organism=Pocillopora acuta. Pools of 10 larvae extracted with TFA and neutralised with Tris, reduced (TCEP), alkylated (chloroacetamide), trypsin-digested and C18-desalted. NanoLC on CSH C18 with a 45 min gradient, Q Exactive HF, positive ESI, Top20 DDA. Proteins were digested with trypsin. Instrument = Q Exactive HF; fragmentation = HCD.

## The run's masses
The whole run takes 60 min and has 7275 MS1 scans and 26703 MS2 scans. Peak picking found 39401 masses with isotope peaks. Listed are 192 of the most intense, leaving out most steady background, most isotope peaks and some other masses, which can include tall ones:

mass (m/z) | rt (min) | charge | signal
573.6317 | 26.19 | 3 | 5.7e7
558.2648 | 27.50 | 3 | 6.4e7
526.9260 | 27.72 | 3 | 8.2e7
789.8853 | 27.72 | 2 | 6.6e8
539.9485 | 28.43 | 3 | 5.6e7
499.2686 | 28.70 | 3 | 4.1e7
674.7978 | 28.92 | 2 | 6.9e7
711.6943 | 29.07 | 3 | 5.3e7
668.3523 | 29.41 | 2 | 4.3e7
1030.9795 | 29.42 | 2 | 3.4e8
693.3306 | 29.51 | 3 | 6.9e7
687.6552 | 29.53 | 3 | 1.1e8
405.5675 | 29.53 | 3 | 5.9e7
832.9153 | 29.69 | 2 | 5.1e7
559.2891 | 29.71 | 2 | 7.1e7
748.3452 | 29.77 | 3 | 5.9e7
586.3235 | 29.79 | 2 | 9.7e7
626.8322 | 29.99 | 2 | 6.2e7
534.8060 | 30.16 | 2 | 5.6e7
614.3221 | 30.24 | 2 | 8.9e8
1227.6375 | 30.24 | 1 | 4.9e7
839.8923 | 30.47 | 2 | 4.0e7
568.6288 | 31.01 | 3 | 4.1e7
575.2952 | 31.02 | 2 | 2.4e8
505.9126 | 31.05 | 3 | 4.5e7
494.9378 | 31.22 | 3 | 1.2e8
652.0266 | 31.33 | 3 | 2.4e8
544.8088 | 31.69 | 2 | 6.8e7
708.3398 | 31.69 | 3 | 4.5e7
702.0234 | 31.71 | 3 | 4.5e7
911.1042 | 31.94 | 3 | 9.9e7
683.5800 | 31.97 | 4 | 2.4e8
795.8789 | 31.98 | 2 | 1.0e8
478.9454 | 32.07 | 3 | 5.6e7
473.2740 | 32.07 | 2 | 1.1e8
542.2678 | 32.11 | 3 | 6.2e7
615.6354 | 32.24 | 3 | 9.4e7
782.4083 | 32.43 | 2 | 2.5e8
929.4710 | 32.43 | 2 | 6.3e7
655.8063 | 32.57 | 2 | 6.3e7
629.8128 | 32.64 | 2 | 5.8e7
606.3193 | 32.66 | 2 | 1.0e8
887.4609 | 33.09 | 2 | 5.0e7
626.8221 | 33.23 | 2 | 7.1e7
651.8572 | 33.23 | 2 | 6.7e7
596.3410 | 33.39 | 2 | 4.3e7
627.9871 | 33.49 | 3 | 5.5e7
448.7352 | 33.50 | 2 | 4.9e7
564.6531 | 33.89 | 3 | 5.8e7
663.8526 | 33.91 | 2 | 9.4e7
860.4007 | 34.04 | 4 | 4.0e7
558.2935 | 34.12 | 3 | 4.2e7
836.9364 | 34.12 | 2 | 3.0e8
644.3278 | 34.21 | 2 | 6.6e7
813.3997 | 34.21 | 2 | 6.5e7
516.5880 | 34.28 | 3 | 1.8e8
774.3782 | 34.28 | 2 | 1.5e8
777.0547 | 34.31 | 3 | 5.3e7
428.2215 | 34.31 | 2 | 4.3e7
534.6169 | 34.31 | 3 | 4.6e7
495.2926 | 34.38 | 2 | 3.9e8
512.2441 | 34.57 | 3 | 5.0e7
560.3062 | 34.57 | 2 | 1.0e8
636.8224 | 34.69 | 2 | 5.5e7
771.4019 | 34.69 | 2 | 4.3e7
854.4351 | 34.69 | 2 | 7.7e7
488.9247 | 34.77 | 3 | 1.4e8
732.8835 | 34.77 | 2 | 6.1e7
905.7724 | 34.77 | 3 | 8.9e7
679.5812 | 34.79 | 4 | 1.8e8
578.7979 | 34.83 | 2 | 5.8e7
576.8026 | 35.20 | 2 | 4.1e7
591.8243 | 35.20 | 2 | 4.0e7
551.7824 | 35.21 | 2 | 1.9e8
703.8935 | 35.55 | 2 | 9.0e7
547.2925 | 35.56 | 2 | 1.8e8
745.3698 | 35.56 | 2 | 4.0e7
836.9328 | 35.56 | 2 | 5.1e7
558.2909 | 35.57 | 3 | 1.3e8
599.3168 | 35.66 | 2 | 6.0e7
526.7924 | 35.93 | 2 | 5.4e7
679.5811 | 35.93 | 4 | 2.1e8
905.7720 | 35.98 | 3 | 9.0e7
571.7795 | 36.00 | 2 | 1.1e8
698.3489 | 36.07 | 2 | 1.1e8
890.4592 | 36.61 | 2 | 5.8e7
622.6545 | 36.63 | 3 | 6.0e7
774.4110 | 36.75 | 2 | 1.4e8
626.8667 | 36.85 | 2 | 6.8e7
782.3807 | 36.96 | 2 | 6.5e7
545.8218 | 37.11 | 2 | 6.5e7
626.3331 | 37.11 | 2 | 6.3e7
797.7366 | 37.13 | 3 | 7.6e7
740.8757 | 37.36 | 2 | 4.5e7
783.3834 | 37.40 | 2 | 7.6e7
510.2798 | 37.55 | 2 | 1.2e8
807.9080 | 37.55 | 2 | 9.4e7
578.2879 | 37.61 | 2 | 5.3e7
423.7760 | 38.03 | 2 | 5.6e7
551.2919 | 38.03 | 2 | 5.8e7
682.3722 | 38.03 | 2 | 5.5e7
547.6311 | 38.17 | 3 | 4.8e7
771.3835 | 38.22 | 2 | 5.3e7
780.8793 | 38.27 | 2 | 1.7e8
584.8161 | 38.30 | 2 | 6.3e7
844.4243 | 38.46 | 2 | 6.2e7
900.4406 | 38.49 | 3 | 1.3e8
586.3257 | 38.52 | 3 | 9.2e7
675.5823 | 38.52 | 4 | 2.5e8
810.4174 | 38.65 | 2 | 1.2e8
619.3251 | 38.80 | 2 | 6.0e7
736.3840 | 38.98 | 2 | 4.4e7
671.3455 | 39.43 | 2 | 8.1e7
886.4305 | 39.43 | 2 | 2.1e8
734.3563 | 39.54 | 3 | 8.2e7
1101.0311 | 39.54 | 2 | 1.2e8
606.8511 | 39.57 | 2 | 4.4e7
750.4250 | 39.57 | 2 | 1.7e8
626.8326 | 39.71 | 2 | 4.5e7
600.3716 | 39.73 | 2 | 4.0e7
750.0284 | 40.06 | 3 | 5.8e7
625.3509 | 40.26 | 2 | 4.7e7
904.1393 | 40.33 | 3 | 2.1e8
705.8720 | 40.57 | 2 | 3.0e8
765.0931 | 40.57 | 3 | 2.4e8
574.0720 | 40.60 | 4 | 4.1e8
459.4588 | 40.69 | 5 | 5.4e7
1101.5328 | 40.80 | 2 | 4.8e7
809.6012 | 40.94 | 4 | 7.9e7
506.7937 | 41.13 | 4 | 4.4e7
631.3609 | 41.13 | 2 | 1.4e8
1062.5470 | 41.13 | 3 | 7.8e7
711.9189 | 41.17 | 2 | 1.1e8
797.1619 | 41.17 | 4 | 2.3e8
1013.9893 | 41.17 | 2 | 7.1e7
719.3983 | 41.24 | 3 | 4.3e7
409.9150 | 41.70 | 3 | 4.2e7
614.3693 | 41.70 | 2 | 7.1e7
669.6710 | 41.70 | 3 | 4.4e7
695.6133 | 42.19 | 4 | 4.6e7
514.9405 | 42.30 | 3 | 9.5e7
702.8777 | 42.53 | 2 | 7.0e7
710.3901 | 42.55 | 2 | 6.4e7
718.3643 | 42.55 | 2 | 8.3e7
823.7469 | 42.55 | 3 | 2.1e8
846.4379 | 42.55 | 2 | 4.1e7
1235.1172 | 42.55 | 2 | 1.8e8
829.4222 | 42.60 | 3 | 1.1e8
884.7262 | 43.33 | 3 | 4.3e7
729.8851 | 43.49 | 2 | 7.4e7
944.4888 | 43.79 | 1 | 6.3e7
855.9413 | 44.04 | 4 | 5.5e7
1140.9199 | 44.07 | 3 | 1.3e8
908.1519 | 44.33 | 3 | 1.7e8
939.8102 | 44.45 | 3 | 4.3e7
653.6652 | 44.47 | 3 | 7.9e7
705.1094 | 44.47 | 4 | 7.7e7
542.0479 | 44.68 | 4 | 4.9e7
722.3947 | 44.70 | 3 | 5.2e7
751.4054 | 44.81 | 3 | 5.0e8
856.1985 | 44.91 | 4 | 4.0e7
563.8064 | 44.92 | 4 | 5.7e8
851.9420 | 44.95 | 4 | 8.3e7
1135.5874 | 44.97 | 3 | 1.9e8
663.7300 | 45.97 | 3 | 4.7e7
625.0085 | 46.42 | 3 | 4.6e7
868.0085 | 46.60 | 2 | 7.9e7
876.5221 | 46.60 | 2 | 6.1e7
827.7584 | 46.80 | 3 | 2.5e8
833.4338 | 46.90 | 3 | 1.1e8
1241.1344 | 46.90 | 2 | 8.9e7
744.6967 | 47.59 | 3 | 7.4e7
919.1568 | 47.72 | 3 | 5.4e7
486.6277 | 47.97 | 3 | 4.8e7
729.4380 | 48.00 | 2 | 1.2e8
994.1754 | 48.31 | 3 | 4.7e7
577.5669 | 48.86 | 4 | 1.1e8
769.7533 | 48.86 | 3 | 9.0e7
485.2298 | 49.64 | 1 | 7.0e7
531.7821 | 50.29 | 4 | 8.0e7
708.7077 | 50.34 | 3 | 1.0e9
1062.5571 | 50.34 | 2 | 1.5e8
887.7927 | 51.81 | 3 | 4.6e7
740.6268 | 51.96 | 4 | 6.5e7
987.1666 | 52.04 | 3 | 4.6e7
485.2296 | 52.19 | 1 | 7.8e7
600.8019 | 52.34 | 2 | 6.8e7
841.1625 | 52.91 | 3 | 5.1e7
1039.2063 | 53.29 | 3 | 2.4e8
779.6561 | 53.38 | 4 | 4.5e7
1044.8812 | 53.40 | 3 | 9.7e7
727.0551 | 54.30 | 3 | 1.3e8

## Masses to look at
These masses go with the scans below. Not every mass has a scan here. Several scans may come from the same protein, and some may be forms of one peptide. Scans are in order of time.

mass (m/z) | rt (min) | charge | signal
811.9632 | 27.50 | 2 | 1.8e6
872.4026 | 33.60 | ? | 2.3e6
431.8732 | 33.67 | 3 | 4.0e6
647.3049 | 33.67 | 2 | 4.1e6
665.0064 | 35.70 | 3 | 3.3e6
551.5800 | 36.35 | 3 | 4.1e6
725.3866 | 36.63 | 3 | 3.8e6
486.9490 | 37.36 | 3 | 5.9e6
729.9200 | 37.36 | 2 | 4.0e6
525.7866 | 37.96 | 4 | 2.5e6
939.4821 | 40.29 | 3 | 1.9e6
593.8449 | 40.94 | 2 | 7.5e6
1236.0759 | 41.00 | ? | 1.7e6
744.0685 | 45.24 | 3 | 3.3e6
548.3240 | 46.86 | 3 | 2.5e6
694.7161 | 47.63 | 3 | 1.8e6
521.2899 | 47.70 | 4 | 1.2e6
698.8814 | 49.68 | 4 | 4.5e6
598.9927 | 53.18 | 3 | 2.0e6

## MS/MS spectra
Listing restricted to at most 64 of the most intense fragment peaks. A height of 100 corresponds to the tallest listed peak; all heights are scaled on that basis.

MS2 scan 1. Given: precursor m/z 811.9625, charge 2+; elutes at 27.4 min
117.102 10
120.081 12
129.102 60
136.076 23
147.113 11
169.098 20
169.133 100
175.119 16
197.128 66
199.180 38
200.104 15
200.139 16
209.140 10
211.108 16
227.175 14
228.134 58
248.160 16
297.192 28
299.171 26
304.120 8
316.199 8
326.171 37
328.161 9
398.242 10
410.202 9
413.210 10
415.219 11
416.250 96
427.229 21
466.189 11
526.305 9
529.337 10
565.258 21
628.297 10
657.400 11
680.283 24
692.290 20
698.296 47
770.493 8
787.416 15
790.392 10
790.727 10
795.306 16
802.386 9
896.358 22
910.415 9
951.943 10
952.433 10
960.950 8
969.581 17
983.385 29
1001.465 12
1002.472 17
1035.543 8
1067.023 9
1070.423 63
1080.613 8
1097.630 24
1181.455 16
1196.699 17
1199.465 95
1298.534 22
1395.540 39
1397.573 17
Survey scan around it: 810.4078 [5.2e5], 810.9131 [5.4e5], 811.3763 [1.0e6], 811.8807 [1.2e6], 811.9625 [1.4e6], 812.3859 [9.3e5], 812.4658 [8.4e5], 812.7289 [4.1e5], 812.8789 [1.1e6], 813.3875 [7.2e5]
Call: VQAQVQAQLGAIPAKT
Certainty: very strong
From: Prefoldin subunit 5 (pdam_00004873, A0A3M6TLX9, Pocillopora damicornis)
Peak assignments:
| m/z | ion |
|---|---|
| 200.139 | a2 |
| 211.108 | b2-NH3 |
| 228.134 | b2 |
| 248.160 | y2 |
| 297.192 | int(PAK) |
| 299.171 | b3 |
| 328.161 | int(QAQ) |
| 398.242 | y4-H2O |
| 410.202 | b4-NH3 |
| 416.250 | y4 |
| 427.229 | b4 |
| 529.337 | y5 |
| 969.581 | y10 |
| 1080.613 | y11-NH3 |
| 1097.630 | y11 |
| 1196.699 | y12 |
Likely interfering peptide: IIPVESSTDDVC[Carbamidomethyl]MR (2+), giving y1 175.119, b2 227.175, y3 466.189, y4 565.258, y5 680.283, y7 896.358, y8 983.385, y9 1070.423, y10 1199.465, y11 1298.534

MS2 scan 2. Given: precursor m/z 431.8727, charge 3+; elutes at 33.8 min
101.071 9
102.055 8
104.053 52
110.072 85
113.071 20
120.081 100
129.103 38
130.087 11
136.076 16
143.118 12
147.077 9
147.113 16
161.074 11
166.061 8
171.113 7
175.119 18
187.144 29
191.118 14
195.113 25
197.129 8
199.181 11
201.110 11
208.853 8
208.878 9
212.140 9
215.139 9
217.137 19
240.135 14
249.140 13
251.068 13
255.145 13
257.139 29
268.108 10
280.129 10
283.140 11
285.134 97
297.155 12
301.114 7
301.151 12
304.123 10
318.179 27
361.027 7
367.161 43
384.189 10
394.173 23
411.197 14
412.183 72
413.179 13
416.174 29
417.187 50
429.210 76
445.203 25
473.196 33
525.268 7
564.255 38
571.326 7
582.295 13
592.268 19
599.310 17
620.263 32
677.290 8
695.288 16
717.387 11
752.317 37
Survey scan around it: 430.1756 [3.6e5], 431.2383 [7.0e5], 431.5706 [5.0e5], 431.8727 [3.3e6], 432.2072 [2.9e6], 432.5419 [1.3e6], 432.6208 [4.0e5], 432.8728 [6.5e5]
Call: KGDQLGMFHFGG
Certainty: very strong
From: L-tryptophan decarboxylase PsiD-like domain-containing protein (PMEA_00021086, A0AAU9XCW9, Pocillopora meandrina)
Peak assignments:
| m/z | ion |
|---|---|
| 101.071 | immonium Q |
| 104.053 | immonium M |
| 110.072 | immonium H |
| 120.081 | immonium F |
| 143.118 | int(LG-CO) |
| 171.113 | int(LG) |
| 257.139 | int(FH-CO) |
| 280.129 | y3 |
| 283.140 | b3-H2O |
| 285.134 | int(FH) |
| 301.114 | int(GDQ) |
| 301.151 | b3 |
| 411.197 | b4-H2O |
| 412.183 | b4-NH3 |
| 416.174 | int(MFH) |
| 417.187 | y4 |
| 429.210 | b4 |
| 473.196 | int(GMFH) |
| 525.268 | b5-NH3 |
| 564.255 | y5 |
| 582.295 | b6-NH3 |
| 599.310 | b6 |
| 695.288 | y6 |
| 752.317 | y7 |

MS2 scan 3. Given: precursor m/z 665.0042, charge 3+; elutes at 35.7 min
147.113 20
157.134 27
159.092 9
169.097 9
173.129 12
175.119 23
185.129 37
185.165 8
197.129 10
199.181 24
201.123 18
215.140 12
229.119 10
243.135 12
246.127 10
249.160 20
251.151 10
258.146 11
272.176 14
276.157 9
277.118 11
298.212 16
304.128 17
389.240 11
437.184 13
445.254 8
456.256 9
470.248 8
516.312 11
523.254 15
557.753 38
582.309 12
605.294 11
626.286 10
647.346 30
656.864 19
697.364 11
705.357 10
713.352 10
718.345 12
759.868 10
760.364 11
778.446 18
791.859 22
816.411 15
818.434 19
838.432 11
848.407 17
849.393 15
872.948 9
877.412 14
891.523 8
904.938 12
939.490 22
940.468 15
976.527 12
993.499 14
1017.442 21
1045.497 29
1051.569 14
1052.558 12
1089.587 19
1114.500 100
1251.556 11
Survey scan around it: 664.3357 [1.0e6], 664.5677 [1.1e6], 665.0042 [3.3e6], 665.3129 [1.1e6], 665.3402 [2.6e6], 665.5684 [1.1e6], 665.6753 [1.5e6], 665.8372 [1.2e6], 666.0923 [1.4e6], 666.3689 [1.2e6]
Call: LALLM[Oxidation]ALHPPAEDEETAR
Certainty: very strong
From: L-tryptophan decarboxylase PsiD-like domain-containing protein (PMEA_00021086, A0AAU9XCW9, Pocillopora meandrina)
Peak assignments:
| m/z | ion |
|---|---|
| 157.134 | a2 |
| 175.119 | y1 |
| 185.129 | b2 |
| 298.212 | b3 |
| 445.254 | int(LHPP) |
| 557.753 | y10²⁺ |
| 605.294 | y5 |
| 626.286 | y11²⁺ |
| 718.345 | y13²⁺ |
| 759.868 | y14-CH4SO²⁺ |
| 760.364 | y14-CH4SO²⁺ M+1 |
| 791.859 | y14²⁺ |
| 848.407 | y15²⁺ |
| 872.948 | y16-CH4SO²⁺ |
| 904.938 | y16²⁺ |
| 940.468 | y17²⁺ |
| 1017.442 | y9 |
| 1114.500 | y10 |
| 1251.556 | y11 |

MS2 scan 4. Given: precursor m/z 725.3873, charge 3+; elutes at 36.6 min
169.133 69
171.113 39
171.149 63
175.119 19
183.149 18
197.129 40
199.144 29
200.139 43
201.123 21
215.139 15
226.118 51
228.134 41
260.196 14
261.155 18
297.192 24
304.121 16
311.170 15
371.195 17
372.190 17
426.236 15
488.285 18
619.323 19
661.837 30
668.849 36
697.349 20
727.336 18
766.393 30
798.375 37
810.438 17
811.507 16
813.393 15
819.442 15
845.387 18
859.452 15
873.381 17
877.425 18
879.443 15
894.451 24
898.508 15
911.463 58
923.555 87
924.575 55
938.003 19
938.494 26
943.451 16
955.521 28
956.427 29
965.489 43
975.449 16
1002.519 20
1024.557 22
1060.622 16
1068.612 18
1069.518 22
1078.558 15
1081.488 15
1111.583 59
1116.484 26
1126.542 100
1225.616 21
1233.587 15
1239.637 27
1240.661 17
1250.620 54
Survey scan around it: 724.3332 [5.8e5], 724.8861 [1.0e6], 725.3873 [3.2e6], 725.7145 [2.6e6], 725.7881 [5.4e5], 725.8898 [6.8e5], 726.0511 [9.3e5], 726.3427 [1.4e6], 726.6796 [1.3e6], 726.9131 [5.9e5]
Call: VAEGTEEDLGLHPPVQELLK
Certainty: moderate
From: L-tryptophan decarboxylase PsiD-like domain-containing protein (PMEA_00021086, A0AAU9XCW9, Pocillopora meandrina), if the peptide is right
Peak assignments:
| m/z | ion |
|---|---|
| 171.113 | b2 |
| 260.196 | y2 |
| 923.555 | y8 |
| 938.003 | y17²⁺ |
| 1002.519 | y18²⁺ |
| 1060.622 | y9 |
| 1233.587 | b12-H2O |

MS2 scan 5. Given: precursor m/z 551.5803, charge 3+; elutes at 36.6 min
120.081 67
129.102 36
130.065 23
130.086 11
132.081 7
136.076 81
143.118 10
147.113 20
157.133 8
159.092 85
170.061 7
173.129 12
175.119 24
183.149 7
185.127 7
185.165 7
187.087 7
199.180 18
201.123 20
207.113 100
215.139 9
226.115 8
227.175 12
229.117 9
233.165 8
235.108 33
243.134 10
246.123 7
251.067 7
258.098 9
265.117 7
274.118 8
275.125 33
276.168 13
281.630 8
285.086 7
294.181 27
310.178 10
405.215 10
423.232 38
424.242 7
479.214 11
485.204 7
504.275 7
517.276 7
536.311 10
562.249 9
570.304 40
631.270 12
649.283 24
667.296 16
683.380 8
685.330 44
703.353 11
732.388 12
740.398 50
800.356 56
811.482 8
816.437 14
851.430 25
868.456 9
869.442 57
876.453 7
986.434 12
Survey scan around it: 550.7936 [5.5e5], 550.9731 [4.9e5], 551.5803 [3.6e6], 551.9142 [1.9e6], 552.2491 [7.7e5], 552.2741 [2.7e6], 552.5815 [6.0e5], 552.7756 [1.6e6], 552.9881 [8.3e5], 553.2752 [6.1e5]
Call: HHGFTSWDDFFTR
Certainty: very strong
From: L-tryptophan decarboxylase PsiD-like domain-containing protein (PMEA_00021086, A0AAU9XCW9, Pocillopora meandrina)
Peak assignments:
| m/z | ion |
|---|---|
| 120.081 | immonium F |
| 159.092 | immonium W |
| 175.119 | y1 |
| 275.125 | b2 |
| 276.168 | y2 |
| 281.630 | b5-H2O²⁺ |
| 423.232 | y3 |
| 479.214 | b4 |
| 485.204 | y7-NH3²⁺ |
| 562.249 | b5-H2O |
| 570.304 | y4 |
| 649.283 | b6-H2O |
| 667.296 | b6 |
| 685.330 | y5 |
| 800.356 | y6 |
| 986.434 | y7 |

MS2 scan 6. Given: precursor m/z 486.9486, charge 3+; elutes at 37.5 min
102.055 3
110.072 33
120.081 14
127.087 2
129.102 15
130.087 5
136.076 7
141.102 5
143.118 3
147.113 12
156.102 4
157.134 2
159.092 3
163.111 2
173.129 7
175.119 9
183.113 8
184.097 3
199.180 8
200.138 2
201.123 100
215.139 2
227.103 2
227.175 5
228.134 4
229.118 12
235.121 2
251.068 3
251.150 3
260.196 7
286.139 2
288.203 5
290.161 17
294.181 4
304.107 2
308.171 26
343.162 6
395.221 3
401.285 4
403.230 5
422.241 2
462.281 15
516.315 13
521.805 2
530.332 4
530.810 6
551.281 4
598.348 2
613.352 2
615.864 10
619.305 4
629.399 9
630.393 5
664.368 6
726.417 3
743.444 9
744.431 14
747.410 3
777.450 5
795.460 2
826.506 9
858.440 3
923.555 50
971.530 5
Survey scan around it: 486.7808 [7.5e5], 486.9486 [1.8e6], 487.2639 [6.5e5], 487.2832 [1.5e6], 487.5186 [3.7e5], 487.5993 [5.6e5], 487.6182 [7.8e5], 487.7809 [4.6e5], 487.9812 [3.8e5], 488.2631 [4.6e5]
Call: DLGLHPPVQELLK
Certainty: very strong
From: L-tryptophan decarboxylase PsiD-like domain-containing protein (PMEA_00021086, A0AAU9XCW9, Pocillopora meandrina)
Peak assignments:
| m/z | ion |
|---|---|
| 102.055 | immonium E |
| 110.072 | immonium H |
| 129.102 | y1-H2O |
| 130.087 | y1-NH3 |
| 147.113 | y1 |
| 199.180 | int(LL-CO) |
| 200.138 | int(VQ-CO) |
| 201.123 | a2 |
| 227.175 | int(LL) |
| 228.134 | int(VQ) |
| 229.118 | b2 |
| 235.121 | int(HP) |
| 251.150 | int(LH) |
| 260.196 | y2 |
| 286.139 | b3 |
| 294.181 | int(PPV) |
| 308.171 | int(GLH) |
| 422.241 | int(PPVQ) |
| 462.281 | y8²⁺ |
| 521.805 | y9-H2O²⁺ |
| 530.810 | y9²⁺ |
| 551.281 | int(PPVQE) |
| 613.352 | y5-NH3 |
| 615.864 | y11²⁺ |
| 664.368 | int(PPVQEL) |
| 826.506 | y7 |
| 923.555 | y8 |

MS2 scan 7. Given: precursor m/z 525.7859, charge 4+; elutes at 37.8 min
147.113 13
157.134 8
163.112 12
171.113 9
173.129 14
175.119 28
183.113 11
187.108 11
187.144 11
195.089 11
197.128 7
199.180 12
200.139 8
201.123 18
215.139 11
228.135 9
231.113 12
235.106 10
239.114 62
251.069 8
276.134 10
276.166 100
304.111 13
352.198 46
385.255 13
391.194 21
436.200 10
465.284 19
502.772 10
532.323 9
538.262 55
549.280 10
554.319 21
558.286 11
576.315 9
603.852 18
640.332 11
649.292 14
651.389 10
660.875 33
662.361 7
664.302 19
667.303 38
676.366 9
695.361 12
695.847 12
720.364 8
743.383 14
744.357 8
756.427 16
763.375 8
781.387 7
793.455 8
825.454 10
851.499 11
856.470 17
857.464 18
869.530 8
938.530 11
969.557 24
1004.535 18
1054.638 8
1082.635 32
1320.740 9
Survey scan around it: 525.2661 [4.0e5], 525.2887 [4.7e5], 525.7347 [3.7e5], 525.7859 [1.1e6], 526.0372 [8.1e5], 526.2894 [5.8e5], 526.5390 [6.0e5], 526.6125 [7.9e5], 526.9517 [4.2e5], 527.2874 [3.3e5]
Call: THLLIFRPEVNIEFDTR
Certainty: very strong
From: L-tryptophan decarboxylase PsiD-like domain-containing protein (PMEA_00021086, A0AAU9XCW9, Pocillopora meandrina)
Peak assignments:
| m/z | ion |
|---|---|
| 175.119 | y1 |
| 200.139 | int(NI-CO) |
| 228.135 | int(NI) |
| 239.114 | b2 |
| 276.166 | y2 |
| 352.198 | b3 |
| 391.194 | y3 |
| 465.284 | b4 |
| 538.262 | y4 |
| 554.319 | b9²⁺ |
| 603.852 | b10²⁺ |
| 649.292 | y5-H2O |
| 660.875 | b11²⁺ |
| 667.303 | y5 |
| 1320.740 | b11 |

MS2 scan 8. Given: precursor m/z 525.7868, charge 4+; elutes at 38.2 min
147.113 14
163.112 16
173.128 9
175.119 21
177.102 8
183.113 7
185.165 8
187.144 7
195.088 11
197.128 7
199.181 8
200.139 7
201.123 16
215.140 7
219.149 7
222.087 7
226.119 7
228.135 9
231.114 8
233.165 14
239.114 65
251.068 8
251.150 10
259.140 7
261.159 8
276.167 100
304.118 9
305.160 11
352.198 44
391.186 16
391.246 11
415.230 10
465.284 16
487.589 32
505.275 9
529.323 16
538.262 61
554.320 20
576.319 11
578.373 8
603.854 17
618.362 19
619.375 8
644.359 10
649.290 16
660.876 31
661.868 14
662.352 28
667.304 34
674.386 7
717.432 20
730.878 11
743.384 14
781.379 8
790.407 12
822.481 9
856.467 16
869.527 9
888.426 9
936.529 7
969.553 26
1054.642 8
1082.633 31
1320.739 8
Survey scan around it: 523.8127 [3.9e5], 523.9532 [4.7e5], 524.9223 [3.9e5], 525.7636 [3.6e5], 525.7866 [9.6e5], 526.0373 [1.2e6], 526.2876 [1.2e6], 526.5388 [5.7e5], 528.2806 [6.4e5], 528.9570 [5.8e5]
Same precursor as scan 7 and at about the same time. The peaks in common include that scan's b9²⁺, b10²⁺, b11, b11²⁺, y1, y2, y4 and y5.
Call: THLLIFRPEVNIEFDTR
Certainty: very strong
From: L-tryptophan decarboxylase PsiD-like domain-containing protein (PMEA_00021086, A0AAU9XCW9, Pocillopora meandrina)
Peak assignments:
| m/z | ion |
|---|---|
| 175.119 | y1 |
| 200.139 | int(NI-CO) |
| 228.135 | int(NI) |
| 233.165 | int(IF-CO) |
| 239.114 | b2 |
| 251.150 | int(HL) |
| 259.140 | y2-NH3 |
| 261.159 | int(IF) |
| 276.167 | y2 |
| 352.198 | b3 |
| 465.284 | b4 |
| 538.262 | y4 |
| 554.320 | b9²⁺ |
| 603.854 | b10²⁺ |
| 649.290 | y5-H2O |
| 660.876 | b11²⁺ |
| 667.304 | y5 |
| 1320.739 | b11 |

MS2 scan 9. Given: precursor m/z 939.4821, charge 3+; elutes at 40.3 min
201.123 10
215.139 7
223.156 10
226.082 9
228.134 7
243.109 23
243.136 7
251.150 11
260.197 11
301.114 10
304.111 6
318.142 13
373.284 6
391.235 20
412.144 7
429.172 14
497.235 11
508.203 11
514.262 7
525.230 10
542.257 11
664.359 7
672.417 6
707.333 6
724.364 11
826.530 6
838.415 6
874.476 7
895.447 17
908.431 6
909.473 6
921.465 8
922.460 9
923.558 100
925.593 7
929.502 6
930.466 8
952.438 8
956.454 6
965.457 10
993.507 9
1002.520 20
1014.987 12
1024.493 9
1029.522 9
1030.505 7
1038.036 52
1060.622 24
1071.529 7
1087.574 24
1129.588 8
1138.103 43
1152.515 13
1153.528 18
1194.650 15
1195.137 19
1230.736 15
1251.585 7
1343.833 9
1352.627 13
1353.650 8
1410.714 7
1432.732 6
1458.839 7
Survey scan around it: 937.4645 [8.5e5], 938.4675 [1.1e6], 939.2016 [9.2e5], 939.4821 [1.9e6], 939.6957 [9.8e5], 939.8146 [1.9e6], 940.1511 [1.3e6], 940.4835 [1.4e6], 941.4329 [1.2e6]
Call: GENQLTVAEGTEEDLGLHPPVQELLK
Certainty: very strong
From: L-tryptophan decarboxylase PsiD-like domain-containing protein (PMEA_00021086, A0AAU9XCW9, Pocillopora meandrina)
Peak assignments:
| m/z | ion |
|---|---|
| 201.123 | int(TV) |
| 215.139 | int(LT) |
| 223.156 | int(LH-CO) |
| 228.134 | int(VQ) |
| 243.109 | int(NQ) |
| 243.136 | int(EL) |
| 251.150 | int(LH) |
| 260.197 | y2 |
| 301.114 | b3 |
| 373.284 | y3 |
| 412.144 | b4-NH3 |
| 429.172 | b4 |
| 514.262 | a5 |
| 525.230 | b5-NH3 |
| 542.257 | b5 |
| 672.417 | y12²⁺ |
| 724.364 | b7-H2O |
| 909.473 | y16²⁺ |
| 923.558 | y8 |
| 993.507 | y18-H2O²⁺ |
| 1002.520 | y18²⁺ |
| 1029.522 | y19-NH3²⁺ |
| 1038.036 | y19²⁺ |
| 1060.622 | y9 |
| 1087.574 | y20²⁺ |
| 1129.588 | y21-NH3²⁺ |
| 1138.103 | y21²⁺ |
| 1194.650 | y22²⁺ |
| 1230.736 | y11 |
| 1458.839 | y13 |

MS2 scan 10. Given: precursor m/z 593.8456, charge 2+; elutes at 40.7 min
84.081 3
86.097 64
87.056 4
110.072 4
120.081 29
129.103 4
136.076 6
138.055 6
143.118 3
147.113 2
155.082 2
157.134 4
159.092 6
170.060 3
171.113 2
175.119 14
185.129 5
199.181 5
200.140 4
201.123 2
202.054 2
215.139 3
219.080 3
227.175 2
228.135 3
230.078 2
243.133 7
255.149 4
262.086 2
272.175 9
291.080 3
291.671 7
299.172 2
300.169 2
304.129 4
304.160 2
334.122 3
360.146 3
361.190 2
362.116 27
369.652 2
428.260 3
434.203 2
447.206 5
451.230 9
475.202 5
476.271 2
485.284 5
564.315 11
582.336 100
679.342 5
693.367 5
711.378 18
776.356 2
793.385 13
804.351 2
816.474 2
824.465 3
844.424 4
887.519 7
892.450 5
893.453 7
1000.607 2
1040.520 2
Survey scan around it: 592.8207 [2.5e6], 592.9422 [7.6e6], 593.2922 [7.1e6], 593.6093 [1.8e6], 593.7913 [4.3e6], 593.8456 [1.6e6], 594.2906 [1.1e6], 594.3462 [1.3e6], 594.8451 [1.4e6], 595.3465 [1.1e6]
Call: WLANLITEVK
Certainty: very strong
From: L-tryptophan decarboxylase PsiD-like domain-containing protein (PMEA_00021086, A0AAU9XCW9, Pocillopora meandrina)
Peak assignments:
| m/z | ion |
|---|---|
| 84.081 | immonium K-NH3 |
| 86.097 | immonium L/I |
| 87.056 | immonium N |
| 129.103 | y1-H2O |
| 147.113 | y1 |
| 159.092 | immonium W |
| 272.175 | a2 |
| 300.169 | b2 |
| 476.271 | y4 |
| 816.474 | y7 |
| 887.519 | y8 |
| 1000.607 | y9 |

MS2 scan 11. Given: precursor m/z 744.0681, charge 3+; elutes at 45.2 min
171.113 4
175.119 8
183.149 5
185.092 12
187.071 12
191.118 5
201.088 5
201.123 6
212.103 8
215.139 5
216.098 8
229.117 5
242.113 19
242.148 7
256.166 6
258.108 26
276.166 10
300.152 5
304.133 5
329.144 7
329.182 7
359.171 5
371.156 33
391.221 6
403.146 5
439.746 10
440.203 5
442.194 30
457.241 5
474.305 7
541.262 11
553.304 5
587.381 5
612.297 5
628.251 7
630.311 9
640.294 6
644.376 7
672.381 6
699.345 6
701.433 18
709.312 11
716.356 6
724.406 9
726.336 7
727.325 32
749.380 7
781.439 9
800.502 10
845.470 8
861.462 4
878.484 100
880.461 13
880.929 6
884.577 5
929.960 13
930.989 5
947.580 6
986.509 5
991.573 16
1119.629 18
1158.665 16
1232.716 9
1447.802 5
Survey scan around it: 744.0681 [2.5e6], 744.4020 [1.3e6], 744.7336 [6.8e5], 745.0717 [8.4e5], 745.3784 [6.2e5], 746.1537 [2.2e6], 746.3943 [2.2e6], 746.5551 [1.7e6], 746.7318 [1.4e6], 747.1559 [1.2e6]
Call: [Acetyl]-AAGEAVELSQLQIPHLENLR
Certainty: very strong
From: Prefoldin subunit 5 (pdam_00004873, A0A3M6TLX9, Pocillopora damicornis)
Peak assignments:
| m/z | ion |
|---|---|
| 171.113 | int(AV) |
| 175.119 | y1 |
| 185.092 | b2 |
| 187.071 | int(GE) |
| 201.088 | int(EA) |
| 201.123 | int(LS) |
| 216.098 | int(SQ) |
| 229.117 | int(VE) |
| 242.113 | b3 |
| 242.148 | int(QL) |
| 258.108 | int(AGE) |
| 329.144 | int(AGEA) |
| 329.182 | int(LSQ) |
| 371.156 | b4 |
| 391.221 | y6²⁺ |
| 439.746 | y7²⁺ |
| 442.194 | b5 |
| 457.241 | int(SQLQ) |
| 541.262 | b6 |
| 644.376 | y5 |
| 672.381 | y11-NH3²⁺ |
| 724.406 | y12²⁺ |
| 781.439 | y6 |
| 845.470 | y14²⁺ |
| 861.462 | y7-NH3 |
| 878.484 | y7 |
| 991.573 | y8 |
| 1119.629 | y9 |
| 1232.716 | y10 |
| 1447.802 | y12 |

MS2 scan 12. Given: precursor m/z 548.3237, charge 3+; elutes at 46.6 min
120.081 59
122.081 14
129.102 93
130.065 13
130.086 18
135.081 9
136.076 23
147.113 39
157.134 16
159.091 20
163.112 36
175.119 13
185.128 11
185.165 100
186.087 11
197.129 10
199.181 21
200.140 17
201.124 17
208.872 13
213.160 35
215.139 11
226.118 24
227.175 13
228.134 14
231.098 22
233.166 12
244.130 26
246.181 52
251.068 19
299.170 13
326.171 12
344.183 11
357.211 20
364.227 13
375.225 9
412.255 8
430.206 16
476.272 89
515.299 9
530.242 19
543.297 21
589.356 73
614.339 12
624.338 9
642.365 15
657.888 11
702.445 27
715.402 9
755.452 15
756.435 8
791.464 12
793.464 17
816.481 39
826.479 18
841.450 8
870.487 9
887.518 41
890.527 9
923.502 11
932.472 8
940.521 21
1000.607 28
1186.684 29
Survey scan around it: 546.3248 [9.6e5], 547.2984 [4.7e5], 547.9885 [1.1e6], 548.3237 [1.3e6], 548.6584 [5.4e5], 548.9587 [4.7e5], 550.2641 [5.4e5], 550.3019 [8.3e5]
Call: VLDKWLANLITEVK selected as M+1
Certainty: weak
Also possible: VIDKWLANLITEVK selected as M+1 - very weak
I/L variants: identical fragment masses.
From: L-tryptophan decarboxylase PsiD-like domain-containing protein (PMEA_00021086, A0AAU9XCW9, Pocillopora meandrina)
Peak assignments for the first candidate:
| m/z | ion |
|---|---|
| 129.102 | y1-H2O |
| 130.086 | y1-NH3 |
| 147.113 | y1 |
| 157.134 | int(LA-CO) |
| 159.091 | immonium W |
| 185.128 | int(LA) |
| 185.165 | a2 |
| 186.087 | int(AN) |
| 197.129 | int(IT-H2O) |
| 199.181 | int(LI-CO) |
| 200.140 | int(NL-CO) |
| 213.160 | b2 |
| 215.139 | int(IT) |
| 227.175 | int(LI) |
| 228.134 | int(NL) |
| 231.098 | int(TE) |
| 244.130 | int(DK) |
| 246.181 | y2 |
| 299.170 | int(LAN) |
| 326.171 | int(ITE-H2O) |
| 344.183 | int(ITE) |
| 357.211 | y3-H2O |
| 375.225 | y3 |
| 412.255 | int(LANL) |
| 430.206 | int(DKW) |
| 476.272 | y4 |
| 543.297 | int(LDKW) |
| 589.356 | y5 |
| 642.365 | b5 |
| 657.888 | y11²⁺ |
| 702.445 | y6 |
| 715.402 | y12²⁺ |
| 755.452 | b6 |
| 816.481 | y7 |
| 826.479 | b7 |
| 870.487 | y8-NH3 |
| 887.518 | y8 |
| 923.502 | b8-NH3 |
| 940.521 | b8 |
| 1000.607 | y9 |
| 1186.684 | y10 |

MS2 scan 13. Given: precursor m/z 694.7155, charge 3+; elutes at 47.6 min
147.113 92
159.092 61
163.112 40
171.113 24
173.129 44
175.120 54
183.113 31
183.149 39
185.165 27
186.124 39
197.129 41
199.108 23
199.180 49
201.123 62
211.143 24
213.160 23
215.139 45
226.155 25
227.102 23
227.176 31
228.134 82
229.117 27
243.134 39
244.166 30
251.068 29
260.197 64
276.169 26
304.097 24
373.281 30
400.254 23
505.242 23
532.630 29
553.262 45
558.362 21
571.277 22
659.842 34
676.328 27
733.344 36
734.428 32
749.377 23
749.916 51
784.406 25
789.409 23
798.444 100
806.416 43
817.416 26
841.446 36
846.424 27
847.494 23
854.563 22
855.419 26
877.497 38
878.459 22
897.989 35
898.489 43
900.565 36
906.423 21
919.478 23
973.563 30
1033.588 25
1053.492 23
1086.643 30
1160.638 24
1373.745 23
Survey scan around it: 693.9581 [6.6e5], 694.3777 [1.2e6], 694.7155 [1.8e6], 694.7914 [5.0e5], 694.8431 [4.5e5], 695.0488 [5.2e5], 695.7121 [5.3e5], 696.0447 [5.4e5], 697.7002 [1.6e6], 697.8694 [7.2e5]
Call: TGKLDFDEFKEVWILIK selected as M+1
Certainty: very strong
From: Calpain 9 (PMEA_00035634, A0AAU9Y0C7, Pocillopora meandrina)
Peak assignments:
| m/z | ion |
|---|---|
| 147.113 | y1 |
| 159.092 | immonium W |
| 260.197 | y2 |
| 373.281 | y3 |
| 400.254 | b4 |
| 841.446 | y13²⁺ |
| 846.424 | b14-NH3²⁺ |
| 897.989 | y14²⁺ |
| 898.489 | y14²⁺ M+1 |
| 906.423 | b8 |
| 1053.492 | b9 |

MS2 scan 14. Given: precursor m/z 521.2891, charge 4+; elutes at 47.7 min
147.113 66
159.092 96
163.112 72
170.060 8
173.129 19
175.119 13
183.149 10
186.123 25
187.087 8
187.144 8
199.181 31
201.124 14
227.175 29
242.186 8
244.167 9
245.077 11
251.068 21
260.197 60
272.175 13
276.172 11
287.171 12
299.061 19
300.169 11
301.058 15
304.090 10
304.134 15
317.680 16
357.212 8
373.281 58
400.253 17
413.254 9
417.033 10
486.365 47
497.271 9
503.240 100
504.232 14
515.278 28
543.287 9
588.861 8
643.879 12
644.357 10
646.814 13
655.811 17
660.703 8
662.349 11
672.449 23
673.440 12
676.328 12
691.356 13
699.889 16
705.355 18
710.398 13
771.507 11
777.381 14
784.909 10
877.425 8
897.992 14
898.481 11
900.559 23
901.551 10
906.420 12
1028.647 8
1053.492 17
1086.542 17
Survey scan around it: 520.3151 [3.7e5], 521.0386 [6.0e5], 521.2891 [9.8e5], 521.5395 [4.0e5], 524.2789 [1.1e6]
Call: TGKLDFDEFKEVWILIK selected as M+1
Certainty: very strong
From: Calpain 9 (PMEA_00035634, A0AAU9Y0C7, Pocillopora meandrina)
Peak assignments:
| m/z | ion |
|---|---|
| 147.113 | y1 |
| 159.092 | immonium W |
| 186.123 | int(GK) |
| 187.144 | y3²⁺ |
| 199.181 | int(IL-CO) |
| 227.175 | int(IL) |
| 242.186 | y2-H2O |
| 245.077 | int(DE) |
| 260.197 | y2 |
| 272.175 | int(WI-CO) |
| 276.172 | int(FK) |
| 287.171 | b3 |
| 300.169 | int(WI) |
| 357.212 | int(KLD) |
| 373.281 | y3 |
| 400.253 | b4 |
| 413.254 | int(WIL) |
| 486.365 | y4 |
| 497.271 | b5-H2O |
| 515.278 | b5 |
| 643.879 | y10-H2O²⁺ |
| 646.814 | b11-H2O²⁺ |
| 655.811 | b11²⁺ |
| 660.703 | y16³⁺ |
| 662.349 | b6 |
| 672.449 | y5 |
| 705.355 | b12²⁺ |
| 710.398 | y11²⁺ |
| 771.507 | y6 |
| 777.381 | b7 |
| 897.992 | y14²⁺ |
| 900.559 | y7 |
| 906.420 | b8 |
| 1028.647 | y8 |
| 1053.492 | b9 |

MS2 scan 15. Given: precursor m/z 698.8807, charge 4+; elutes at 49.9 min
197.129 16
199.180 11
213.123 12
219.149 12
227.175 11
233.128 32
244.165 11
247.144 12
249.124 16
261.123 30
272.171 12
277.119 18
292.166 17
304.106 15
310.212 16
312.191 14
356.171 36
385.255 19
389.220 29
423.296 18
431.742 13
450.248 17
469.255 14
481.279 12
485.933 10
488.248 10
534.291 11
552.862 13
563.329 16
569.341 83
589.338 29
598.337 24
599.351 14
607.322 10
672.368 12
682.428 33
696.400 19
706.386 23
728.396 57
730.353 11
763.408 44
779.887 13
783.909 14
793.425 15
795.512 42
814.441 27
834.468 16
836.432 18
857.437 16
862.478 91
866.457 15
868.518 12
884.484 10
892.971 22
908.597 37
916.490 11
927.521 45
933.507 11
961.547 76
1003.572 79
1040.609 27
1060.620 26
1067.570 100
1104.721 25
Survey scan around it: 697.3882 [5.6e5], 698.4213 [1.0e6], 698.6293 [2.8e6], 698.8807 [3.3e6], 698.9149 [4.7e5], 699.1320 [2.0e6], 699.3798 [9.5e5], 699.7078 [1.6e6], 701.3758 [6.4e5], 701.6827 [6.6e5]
Call: no confident match

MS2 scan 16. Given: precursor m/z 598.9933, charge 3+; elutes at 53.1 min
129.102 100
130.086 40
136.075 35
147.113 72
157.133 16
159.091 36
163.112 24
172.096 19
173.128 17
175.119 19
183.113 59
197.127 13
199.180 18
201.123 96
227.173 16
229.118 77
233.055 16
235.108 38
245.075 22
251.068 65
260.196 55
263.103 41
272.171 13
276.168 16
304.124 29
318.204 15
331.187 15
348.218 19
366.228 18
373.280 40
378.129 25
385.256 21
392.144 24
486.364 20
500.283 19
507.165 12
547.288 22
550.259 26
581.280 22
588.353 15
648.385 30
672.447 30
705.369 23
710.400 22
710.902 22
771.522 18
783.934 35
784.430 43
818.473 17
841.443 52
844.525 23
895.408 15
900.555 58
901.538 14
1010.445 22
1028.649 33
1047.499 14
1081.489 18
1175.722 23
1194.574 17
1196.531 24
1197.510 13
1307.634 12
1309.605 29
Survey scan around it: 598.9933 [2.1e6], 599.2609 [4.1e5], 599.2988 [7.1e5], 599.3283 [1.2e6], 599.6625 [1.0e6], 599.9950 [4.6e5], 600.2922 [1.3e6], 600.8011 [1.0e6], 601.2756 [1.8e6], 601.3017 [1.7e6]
Call: LDFDEFKEVWILIK
Certainty: very strong
From: Calpain 9 (PMEA_00035634, A0AAU9Y0C7, Pocillopora meandrina)
Peak assignments:
| m/z | ion |
|---|---|
| 129.102 | y1-H2O |
| 130.086 | y1-NH3 |
| 147.113 | y1 |
| 159.091 | immonium W |
| 199.180 | int(IL-CO) |
| 201.123 | a2 |
| 227.173 | int(IL) |
| 229.118 | b2 |
| 235.108 | int(DF-CO) |
| 245.075 | int(DE) |
| 260.196 | y2 |
| 263.103 | int(DF) |
| 276.168 | int(FK) |
| 373.280 | y3 |
| 378.129 | int(DFD) |
| 392.144 | int(FDE) |
| 486.364 | y4 |
| 588.353 | y9²⁺ |
| 672.447 | y5 |
| 710.400 | y11²⁺ |
| 710.902 | y11²⁺ M+1 |
| 771.522 | y6 |
| 783.934 | y12²⁺ |
| 784.430 | y12²⁺ M+1 |
| 841.443 | y13²⁺ |
| 895.408 | b7 |
| 900.555 | y7 |
| 1028.649 | y8 |
| 1175.722 | y9 |
| 1309.605 | b10 |

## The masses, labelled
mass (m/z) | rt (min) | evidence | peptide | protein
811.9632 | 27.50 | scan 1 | VQAQVQAQLGAIPAKT | Prefoldin subunit 5 (A0A3M6TLX9)
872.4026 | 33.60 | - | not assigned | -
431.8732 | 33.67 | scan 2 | KGDQLGMFHFGG | L-tryptophan decarboxylase PsiD-like domain-containing protein (A0AAU9XCW9)
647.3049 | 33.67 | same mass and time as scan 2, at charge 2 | KGDQLGMFHFGG | L-tryptophan decarboxylase PsiD-like domain-containing protein (A0AAU9XCW9)
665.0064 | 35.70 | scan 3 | LALLM[Oxidation]ALHPPAEDEETAR | L-tryptophan decarboxylase PsiD-like domain-containing protein (A0AAU9XCW9)
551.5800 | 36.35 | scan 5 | HHGFTSWDDFFTR | L-tryptophan decarboxylase PsiD-like domain-containing protein (A0AAU9XCW9)
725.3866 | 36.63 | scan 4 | VAEGTEEDLGLHPPVQELLK (uncertain) | L-tryptophan decarboxylase PsiD-like domain-containing protein (A0AAU9XCW9), if the peptide is right
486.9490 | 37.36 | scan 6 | DLGLHPPVQELLK | L-tryptophan decarboxylase PsiD-like domain-containing protein (A0AAU9XCW9)
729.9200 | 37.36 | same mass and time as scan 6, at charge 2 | DLGLHPPVQELLK | L-tryptophan decarboxylase PsiD-like domain-containing protein (A0AAU9XCW9)
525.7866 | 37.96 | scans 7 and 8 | THLLIFRPEVNIEFDTR | L-tryptophan decarboxylase PsiD-like domain-containing protein (A0AAU9XCW9)
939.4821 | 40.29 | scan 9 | GENQLTVAEGTEEDLGLHPPVQELLK | L-tryptophan decarboxylase PsiD-like domain-containing protein (A0AAU9XCW9)
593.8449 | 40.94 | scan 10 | WLANLITEVK | L-tryptophan decarboxylase PsiD-like domain-containing protein (A0AAU9XCW9)
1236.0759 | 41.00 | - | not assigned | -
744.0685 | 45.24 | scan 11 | [Acetyl]-AAGEAVELSQLQIPHLENLR | Prefoldin subunit 5 (A0A3M6TLX9)
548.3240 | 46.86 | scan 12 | VLDKWLANLITEVK selected as M+1 (I or L uncertain) | L-tryptophan decarboxylase PsiD-like domain-containing protein (A0AAU9XCW9)
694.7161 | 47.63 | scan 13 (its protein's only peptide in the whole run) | TGKLDFDEFKEVWILIK selected as M+1 | Calpain 9 (A0AAU9Y0C7) (rests on one peptide)
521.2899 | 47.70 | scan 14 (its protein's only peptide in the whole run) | TGKLDFDEFKEVWILIK selected as M+1 | Calpain 9 (A0AAU9Y0C7) (rests on one peptide)
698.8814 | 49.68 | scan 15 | not assigned | -
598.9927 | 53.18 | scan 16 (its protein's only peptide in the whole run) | LDFDEFKEVWILIK | Calpain 9 (A0AAU9Y0C7) (rests on one peptide)

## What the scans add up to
- Scans 1 and 11: 2 peptides of Prefoldin subunit 5 (pdam_00004873, A0A3M6TLX9, Pocillopora damicornis). These scans cover residues 2-21 and 141-156 of its 156 residues.
- Scans 2, 3, 5, 6, 7, 8, 9, 10 and 12: 8 peptides of L-tryptophan decarboxylase PsiD-like domain-containing protein (PMEA_00021086, A0AAU9XCW9, Pocillopora meandrina). These scans cover residues 54-67, 74-117, 255-267, 431-442 and 444-460 of its 484 residues. Scan 4 may belong here too.
- Scans 13, 14 and 16: 2 peptides of Calpain 9 (PMEA_00035634, A0AAU9Y0C7, Pocillopora meandrina). These scans cover residues 583-599 of its 715 residues.